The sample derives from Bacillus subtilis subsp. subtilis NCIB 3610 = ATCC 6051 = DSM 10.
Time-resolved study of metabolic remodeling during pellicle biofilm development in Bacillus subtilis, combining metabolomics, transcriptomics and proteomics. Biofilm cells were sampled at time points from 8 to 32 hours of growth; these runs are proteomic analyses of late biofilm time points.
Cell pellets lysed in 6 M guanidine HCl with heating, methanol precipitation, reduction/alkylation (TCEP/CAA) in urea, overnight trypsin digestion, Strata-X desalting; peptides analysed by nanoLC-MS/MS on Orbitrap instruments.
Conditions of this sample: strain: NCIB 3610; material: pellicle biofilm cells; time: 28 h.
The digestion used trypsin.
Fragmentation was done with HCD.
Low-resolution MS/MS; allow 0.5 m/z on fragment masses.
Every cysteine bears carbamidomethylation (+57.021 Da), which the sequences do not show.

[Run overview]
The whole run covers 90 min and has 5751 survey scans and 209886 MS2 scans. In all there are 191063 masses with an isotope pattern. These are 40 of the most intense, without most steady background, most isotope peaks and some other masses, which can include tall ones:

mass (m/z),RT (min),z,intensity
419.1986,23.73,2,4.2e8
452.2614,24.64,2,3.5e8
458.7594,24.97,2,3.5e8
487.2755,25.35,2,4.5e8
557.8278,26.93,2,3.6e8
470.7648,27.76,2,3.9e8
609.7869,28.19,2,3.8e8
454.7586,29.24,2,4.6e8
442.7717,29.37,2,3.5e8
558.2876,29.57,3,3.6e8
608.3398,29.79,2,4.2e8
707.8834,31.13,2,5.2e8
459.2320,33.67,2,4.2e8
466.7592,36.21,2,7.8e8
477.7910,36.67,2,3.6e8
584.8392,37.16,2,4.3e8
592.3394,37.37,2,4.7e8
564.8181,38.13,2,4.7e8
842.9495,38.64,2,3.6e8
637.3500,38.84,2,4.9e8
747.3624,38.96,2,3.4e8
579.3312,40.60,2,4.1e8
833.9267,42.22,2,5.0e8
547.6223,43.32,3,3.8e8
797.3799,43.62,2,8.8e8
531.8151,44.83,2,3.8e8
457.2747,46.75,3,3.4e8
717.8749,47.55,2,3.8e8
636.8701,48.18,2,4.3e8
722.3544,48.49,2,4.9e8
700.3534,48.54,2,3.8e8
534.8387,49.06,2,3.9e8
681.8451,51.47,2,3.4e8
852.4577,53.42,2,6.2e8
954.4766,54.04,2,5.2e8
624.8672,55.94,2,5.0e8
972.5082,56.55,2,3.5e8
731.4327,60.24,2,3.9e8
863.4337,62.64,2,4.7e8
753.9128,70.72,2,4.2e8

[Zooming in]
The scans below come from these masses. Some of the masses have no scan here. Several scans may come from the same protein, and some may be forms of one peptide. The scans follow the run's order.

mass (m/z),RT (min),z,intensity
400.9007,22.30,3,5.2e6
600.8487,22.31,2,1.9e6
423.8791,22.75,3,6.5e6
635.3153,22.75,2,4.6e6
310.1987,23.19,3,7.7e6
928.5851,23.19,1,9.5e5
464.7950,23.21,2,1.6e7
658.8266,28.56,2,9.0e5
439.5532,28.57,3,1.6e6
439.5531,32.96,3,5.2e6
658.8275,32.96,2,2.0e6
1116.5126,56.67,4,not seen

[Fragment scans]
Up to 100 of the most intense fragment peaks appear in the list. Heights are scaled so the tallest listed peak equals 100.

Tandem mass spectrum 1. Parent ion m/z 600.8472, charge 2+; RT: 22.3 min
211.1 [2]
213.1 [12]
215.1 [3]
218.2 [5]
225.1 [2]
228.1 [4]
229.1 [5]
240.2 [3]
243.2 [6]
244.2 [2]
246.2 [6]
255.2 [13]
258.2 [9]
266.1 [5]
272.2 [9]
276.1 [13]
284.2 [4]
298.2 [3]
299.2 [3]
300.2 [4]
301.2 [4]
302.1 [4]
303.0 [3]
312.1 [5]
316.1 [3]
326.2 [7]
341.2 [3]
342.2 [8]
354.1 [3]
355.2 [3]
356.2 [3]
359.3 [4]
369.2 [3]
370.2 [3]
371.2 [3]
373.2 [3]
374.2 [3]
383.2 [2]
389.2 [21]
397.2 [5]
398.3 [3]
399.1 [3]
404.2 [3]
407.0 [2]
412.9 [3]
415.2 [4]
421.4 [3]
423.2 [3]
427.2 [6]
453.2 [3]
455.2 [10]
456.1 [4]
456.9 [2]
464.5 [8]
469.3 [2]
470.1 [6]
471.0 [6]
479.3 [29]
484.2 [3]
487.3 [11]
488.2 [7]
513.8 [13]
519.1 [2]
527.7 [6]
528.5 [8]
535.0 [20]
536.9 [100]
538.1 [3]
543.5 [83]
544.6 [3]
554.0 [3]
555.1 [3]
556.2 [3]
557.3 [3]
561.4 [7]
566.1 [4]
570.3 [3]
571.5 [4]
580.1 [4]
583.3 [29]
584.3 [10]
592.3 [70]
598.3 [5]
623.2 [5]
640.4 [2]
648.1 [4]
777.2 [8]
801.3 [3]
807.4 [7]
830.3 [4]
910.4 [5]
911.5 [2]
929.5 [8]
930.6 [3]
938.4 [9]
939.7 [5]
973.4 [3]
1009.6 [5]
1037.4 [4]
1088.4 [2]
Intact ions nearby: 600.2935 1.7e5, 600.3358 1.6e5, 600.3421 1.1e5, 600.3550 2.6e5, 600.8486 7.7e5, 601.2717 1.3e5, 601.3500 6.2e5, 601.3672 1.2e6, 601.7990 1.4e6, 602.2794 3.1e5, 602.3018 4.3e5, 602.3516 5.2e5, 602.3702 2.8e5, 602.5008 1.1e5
Leading candidate: DRVIRPSMVK, very high
Ions assigned: 246.2 -> y2+, 255.2 -> b2-NH3+, 272.2 -> b2+, 464.5 -> y4+, 543.5 -> y9++, 561.4 -> y5+, 592.3 -> p-H2O++, 640.4 -> b5+, 929.5 -> y8+, 930.6 -> y8+ isotope, 938.4 -> b8-NH3+

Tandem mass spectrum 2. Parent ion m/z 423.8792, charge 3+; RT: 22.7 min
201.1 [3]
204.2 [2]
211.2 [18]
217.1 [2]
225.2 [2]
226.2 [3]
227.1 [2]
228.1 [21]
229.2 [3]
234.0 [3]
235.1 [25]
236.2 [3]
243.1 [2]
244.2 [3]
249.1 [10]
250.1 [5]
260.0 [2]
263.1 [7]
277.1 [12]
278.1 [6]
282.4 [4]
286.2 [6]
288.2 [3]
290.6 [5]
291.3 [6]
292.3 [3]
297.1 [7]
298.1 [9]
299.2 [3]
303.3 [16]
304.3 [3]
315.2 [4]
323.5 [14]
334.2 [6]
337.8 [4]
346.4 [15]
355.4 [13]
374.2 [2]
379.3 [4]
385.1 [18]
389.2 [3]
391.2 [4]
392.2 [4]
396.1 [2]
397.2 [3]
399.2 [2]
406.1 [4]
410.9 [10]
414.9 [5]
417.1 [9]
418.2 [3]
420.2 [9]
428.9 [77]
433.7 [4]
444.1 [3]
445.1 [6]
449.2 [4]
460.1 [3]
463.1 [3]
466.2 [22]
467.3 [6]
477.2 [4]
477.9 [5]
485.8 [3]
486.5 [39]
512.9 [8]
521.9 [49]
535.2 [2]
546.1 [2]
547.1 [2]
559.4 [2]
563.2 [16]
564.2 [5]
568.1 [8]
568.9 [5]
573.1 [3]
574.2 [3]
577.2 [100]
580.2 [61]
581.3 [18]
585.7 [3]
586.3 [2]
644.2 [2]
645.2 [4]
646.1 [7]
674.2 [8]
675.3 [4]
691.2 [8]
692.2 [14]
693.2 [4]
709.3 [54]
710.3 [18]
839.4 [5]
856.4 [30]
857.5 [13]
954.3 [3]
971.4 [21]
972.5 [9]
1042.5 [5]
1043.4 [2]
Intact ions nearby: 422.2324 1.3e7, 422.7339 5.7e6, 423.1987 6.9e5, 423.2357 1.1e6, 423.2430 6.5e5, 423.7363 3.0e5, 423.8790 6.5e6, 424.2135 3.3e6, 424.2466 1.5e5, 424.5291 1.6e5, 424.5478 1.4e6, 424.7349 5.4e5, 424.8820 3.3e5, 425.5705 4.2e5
Leading candidate: VQADFENYKR, very high
Ions assigned: 211.2 -> b2-NH3+, 228.1 -> b2+, 303.3 -> y2+, 355.4 -> y5++, 396.1 -> b4-H2O+, 397.2 -> b4-NH3+, 420.2 -> y6-NH3++ or y6-H2O++, 428.9 -> y6++, 466.2 -> y3+, 467.3 -> y3+ isotope, 486.5 -> y7++, 512.9 -> y8-H2O++, 521.9 -> y8++, 563.2 -> y4-NH3+, 564.2 -> y4-NH3+ isotope, 580.2 -> y4+, 581.3 -> y4+ isotope, 709.3 -> y5+, 710.3 -> y5+ isotope, 856.4 -> y6+, 857.5 -> y6+ isotope, 971.4 -> y7+, 972.5 -> y7+ isotope, 1042.5 -> y8+, 1043.4 -> y8+ isotope

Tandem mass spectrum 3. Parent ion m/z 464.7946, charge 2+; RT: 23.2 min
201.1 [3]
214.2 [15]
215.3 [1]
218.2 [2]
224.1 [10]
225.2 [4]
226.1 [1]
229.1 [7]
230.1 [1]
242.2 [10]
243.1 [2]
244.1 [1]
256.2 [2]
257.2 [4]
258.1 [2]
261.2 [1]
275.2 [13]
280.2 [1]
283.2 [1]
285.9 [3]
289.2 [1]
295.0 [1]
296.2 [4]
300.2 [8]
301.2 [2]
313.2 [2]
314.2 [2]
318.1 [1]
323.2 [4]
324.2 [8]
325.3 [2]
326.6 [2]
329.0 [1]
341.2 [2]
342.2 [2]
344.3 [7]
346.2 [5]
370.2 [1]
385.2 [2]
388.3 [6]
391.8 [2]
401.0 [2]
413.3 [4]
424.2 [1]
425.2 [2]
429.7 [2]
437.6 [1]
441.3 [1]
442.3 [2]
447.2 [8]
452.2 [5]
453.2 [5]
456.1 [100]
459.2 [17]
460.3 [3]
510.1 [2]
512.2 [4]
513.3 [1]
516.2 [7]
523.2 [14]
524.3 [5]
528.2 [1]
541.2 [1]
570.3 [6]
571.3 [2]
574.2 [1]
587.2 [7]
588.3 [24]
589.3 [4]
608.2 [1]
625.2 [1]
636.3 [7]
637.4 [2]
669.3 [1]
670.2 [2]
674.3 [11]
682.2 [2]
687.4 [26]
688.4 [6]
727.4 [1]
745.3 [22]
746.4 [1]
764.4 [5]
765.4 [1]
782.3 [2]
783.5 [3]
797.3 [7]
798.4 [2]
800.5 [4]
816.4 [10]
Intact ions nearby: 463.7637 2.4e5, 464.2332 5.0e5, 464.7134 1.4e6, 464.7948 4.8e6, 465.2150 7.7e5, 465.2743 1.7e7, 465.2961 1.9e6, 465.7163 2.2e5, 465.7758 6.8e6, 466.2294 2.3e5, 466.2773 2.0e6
Leading candidate: QLVEALKK, very high
Ions assigned: 214.2 -> a2+, 224.1 -> b2-H2O+, 242.2 -> b2+, 257.2 -> y2-H2O+, 275.2 -> y2+, 323.2 -> b3-H2O+, 324.2 -> b3-NH3+, 341.2 -> b3+, 388.3 -> y3+, 452.2 -> b4-H2O+, 456.1 -> p-H2O++, 459.2 -> y4+, 460.3 -> y4+ isotope, 523.2 -> b5-H2O+, 570.3 -> y5-H2O+, 588.3 -> y5+, 589.3 -> y5+ isotope, 636.3 -> b6-H2O+, 687.4 -> y6+, 688.4 -> y6+ isotope, 764.4 -> b7-H2O+, 783.5 -> y7-NH3+, 800.5 -> y7+

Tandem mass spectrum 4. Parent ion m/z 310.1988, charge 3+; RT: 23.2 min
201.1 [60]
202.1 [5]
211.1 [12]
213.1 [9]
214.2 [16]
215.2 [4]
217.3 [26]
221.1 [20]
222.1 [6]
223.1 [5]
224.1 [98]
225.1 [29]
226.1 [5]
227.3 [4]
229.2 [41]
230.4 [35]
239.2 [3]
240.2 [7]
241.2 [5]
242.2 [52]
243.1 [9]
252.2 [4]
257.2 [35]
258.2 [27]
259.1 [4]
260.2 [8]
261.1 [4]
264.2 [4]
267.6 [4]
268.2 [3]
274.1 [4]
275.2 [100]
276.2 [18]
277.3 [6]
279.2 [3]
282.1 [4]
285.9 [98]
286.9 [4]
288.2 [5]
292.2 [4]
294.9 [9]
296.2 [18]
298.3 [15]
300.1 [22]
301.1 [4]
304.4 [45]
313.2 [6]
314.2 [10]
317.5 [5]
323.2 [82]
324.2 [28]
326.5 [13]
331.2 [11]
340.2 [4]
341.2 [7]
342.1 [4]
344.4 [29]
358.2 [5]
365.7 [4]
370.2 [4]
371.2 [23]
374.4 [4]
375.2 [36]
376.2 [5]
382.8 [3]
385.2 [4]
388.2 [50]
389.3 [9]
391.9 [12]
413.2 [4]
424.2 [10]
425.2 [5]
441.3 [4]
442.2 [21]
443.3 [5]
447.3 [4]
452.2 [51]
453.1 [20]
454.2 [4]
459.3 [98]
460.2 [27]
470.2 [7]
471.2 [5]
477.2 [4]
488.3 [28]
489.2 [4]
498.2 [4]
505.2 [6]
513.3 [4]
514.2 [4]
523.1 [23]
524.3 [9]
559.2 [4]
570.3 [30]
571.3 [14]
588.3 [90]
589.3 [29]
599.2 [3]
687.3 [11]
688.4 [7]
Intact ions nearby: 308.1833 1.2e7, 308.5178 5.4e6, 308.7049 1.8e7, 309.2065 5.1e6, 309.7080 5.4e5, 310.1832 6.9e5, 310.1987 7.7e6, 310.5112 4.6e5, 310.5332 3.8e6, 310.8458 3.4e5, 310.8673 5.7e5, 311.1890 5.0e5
Same neutral mass as scan 3, at another charge and at about the same time. The peaks in common include scan 3's b2+, b3+, y2+, y3+, y4+, y5+ and y6+.
Leading candidate: QLVEALKK, very high
Ions assigned: 214.2 -> a2+, 242.2 -> b2+, 257.2 -> y2-H2O+, 275.2 -> y2+, 294.9 -> y5++, 304.4 -> p-H2O+++, 313.2 -> a3+, 323.2 -> b3-H2O+, 341.2 -> b3+, 344.4 -> y6++, 388.2 -> y3+, 389.3 -> y3+ isotope, 391.9 -> b7++ or y7-H2O++, 459.3 -> y4+, 460.2 -> y4+ isotope, 470.2 -> b4+, 588.3 -> y5+, 589.3 -> y5+ isotope, 687.3 -> y6+

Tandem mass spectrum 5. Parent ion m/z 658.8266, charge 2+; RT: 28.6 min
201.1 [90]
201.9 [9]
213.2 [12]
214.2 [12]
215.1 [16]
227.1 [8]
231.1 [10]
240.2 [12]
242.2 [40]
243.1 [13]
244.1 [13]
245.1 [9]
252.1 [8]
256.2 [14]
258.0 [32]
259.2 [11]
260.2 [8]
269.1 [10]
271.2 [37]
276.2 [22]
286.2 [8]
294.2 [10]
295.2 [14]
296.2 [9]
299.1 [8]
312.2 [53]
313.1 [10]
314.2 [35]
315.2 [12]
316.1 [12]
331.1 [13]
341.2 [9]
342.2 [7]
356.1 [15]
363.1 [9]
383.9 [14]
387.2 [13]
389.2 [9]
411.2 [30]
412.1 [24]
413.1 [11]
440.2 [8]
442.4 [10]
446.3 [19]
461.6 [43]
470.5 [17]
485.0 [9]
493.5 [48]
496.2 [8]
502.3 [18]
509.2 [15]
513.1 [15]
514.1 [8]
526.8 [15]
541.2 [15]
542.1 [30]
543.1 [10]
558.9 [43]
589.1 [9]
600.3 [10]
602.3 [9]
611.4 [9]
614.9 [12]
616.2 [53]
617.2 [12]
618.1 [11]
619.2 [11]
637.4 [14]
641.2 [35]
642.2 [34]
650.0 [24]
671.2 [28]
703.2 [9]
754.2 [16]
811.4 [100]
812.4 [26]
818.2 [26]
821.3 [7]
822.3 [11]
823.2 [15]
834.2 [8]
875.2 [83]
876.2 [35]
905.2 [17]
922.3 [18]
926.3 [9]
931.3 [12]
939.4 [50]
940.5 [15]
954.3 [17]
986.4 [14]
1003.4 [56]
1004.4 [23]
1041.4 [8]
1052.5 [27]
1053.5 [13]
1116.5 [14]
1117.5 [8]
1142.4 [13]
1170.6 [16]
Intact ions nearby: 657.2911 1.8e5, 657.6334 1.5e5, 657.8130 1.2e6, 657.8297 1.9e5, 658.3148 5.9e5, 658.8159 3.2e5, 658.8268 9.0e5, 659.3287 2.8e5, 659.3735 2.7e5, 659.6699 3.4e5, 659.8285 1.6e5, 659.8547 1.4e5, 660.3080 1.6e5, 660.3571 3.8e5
Leading candidate: SLLQGM(+15.99)EMVHR, very high
Ions assigned: 201.1 -> b2+, 312.2 -> y2+, 314.2 -> b3+, 411.2 -> y3+, 502.3 -> y8++, 542.1 -> y4+, 543.1 -> y4+ isotope, 558.9 -> y9++, 650.0 -> p-H2O++, 671.2 -> y5+, 818.2 -> y6+, 875.2 -> y7+, 876.2 -> y7+ isotope, 1003.4 -> y8+, 1004.4 -> y8+ isotope, 1116.5 -> y9+, 1117.5 -> y9+ isotope, 1142.4 -> b10+

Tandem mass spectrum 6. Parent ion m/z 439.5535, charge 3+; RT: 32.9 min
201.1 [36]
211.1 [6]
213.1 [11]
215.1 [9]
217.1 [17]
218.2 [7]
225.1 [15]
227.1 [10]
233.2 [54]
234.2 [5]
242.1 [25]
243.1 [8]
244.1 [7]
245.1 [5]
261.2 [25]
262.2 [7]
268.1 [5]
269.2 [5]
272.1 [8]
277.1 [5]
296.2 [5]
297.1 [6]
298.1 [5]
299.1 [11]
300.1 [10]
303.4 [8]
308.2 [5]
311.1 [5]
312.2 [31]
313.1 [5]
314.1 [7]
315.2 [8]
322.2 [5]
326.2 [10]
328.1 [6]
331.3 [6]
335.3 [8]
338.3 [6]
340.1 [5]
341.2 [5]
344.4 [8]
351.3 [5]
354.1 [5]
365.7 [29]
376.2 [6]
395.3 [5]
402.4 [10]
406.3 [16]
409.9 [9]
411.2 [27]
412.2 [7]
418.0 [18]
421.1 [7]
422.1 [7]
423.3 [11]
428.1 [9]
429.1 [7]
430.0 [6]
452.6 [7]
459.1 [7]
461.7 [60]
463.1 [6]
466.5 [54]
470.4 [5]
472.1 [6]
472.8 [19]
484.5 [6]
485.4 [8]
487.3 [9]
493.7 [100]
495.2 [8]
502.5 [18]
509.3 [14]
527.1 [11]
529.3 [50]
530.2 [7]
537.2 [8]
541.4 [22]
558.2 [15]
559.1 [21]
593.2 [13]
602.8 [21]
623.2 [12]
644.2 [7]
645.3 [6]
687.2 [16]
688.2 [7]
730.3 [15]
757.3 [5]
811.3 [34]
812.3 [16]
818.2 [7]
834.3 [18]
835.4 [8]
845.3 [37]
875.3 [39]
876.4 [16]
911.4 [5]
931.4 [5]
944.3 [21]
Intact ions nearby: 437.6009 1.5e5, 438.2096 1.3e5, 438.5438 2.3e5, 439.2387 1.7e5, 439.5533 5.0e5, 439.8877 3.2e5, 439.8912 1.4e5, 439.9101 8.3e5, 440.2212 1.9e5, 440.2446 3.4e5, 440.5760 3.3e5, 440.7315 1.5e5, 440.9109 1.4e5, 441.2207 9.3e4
The same neutral mass as scan 5, at another charge, but 4 min later. A modification may sit on another residue here, which would move the fragments between the two sites. The peaks in common include that scan's b2+, b3+, y2+, y3+, y6+, y7+, y8++ and y9++.
Leading candidate: SLLQGMEM(+15.99)VHR, very high
Ions assigned: 201.1 -> b2+, 296.2 -> b3-H2O+, 312.2 -> y2+, 314.1 -> b3+, 335.3 -> y8+++ or y5-H2O++, 344.4 -> y5++, 409.9 -> y6++, 411.2 -> y3+, 412.2 -> y3+ isotope, 502.5 -> y8++, 558.2 -> y4+, 559.1 -> y9++, 687.2 -> y5+, 688.2 -> y5+ isotope, 818.2 -> y6+, 875.3 -> y7+, 876.4 -> y7+ isotope

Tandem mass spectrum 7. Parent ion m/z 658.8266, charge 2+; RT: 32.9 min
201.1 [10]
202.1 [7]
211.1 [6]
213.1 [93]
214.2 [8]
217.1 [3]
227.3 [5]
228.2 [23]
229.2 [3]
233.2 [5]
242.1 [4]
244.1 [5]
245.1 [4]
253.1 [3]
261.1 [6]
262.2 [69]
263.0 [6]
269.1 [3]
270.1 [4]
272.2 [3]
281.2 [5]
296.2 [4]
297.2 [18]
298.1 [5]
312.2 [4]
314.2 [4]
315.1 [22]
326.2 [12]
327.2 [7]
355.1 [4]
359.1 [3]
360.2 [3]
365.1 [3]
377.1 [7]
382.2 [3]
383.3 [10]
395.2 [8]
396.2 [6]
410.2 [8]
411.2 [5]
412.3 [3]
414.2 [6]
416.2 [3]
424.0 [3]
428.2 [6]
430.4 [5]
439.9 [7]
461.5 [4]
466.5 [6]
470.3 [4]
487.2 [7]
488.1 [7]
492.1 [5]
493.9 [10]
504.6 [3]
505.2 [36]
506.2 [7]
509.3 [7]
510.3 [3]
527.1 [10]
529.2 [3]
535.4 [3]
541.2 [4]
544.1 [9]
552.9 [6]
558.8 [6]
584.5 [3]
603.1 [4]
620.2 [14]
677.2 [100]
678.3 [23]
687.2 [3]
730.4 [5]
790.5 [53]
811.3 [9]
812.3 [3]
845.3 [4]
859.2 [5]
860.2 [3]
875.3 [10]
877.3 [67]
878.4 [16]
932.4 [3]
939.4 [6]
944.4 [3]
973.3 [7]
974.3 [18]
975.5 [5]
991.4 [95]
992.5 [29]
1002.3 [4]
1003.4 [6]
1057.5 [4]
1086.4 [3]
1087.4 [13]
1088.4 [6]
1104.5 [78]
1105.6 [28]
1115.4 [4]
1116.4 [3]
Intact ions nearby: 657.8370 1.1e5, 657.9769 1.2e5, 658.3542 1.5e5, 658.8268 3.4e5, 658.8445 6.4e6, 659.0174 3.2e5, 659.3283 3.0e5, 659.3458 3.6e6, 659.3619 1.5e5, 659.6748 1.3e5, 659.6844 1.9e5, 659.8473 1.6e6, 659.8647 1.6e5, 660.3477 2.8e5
Leading candidate: SLLQGMEM(+15.99)VHR, low; SLLQGM(+15.99)EMVHR, low
These differ only in where the modification sits.
Ions assigned, taking the likeliest candidate: 201.1 -> b2+, 296.2 -> b3-H2O+, 297.2 -> b3-NH3+, 312.2 -> y2+, 314.2 -> b3+, 541.2 -> y4-NH3+, 687.2 -> y5+, 875.3 -> y7+, 1003.4 -> y8+

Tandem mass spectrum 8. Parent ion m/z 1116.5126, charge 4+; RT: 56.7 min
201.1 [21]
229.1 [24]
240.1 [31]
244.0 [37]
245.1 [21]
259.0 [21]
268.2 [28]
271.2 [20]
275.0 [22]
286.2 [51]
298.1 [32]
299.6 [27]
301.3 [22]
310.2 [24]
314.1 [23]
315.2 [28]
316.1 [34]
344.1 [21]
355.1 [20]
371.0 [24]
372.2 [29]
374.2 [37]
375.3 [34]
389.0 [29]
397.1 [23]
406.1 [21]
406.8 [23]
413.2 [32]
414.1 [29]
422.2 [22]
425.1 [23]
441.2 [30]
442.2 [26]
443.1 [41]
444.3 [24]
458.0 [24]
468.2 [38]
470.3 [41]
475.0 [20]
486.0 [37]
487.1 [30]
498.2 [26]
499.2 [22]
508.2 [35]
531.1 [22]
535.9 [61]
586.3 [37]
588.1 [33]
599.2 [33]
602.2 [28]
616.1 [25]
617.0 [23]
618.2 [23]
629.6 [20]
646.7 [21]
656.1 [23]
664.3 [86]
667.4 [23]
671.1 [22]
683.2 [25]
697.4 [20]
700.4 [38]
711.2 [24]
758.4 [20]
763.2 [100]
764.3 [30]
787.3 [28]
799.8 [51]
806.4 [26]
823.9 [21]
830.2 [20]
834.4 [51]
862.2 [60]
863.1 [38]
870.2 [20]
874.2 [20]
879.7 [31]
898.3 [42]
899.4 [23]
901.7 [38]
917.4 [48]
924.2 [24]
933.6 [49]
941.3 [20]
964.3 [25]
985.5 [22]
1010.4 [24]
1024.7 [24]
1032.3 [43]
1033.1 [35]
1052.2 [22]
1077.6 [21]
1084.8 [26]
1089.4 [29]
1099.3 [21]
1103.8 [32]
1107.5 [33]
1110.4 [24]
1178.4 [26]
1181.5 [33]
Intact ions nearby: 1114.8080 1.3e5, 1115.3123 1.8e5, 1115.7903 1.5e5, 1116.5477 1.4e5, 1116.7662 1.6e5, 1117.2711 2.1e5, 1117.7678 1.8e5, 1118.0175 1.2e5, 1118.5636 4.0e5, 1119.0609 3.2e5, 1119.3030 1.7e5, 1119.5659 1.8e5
Leading candidate: EGVEAIEAVGQEFDPNLHQAVM(+15.99)QAEDENYGSNIVVEEMQK, high
Ions assigned: 268.2 -> y4++ or b3-H2O+, 275.0 -> y2+, 286.2 -> b3+, 389.0 -> y3-NH3+, 397.1 -> b4-H2O+, 406.1 -> y3+, 486.0 -> b5+, 599.2 -> b6+, 664.3 -> y5+, 763.2 -> y6+, 764.3 -> y6+ isotope, 862.2 -> y7+, 863.1 -> y7+ isotope, 898.3 -> b9+, 899.4 -> b9+ isotope, 1032.3 -> b19++, 1089.4 -> y9+

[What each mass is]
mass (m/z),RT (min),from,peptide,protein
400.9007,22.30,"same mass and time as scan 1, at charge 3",DRVIRPSMVK,grpE
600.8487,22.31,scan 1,DRVIRPSMVK,grpE
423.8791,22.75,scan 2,VQADFENYKR,grpE
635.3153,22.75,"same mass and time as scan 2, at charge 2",VQADFENYKR,grpE
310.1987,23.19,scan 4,QLVEALKK,grpE
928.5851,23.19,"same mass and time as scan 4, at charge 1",QLVEALKK,grpE
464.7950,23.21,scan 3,QLVEALKK,grpE
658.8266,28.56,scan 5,SLLQGM(+15.99)EMVHR,grpE
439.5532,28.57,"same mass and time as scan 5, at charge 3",SLLQGM(+15.99)EMVHR,grpE
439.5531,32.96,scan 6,SLLQGMEM(+15.99)VHR,grpE
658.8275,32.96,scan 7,SLLQGMEM(+15.99)VHR (site uncertain),grpE
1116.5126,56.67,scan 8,EGVEAIEAVGQEFDPNLHQAVM(+15.99)QAEDENYGSNIVVEEMQK,grpE

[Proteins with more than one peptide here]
- Scans 1, 2, 3, 4, 5, 6, 7 and 8: 5 peptides of Protein GrpE (grpE, P15874). These scans cover residues 59-68, 111-169 and 175-184 of its 187 residues.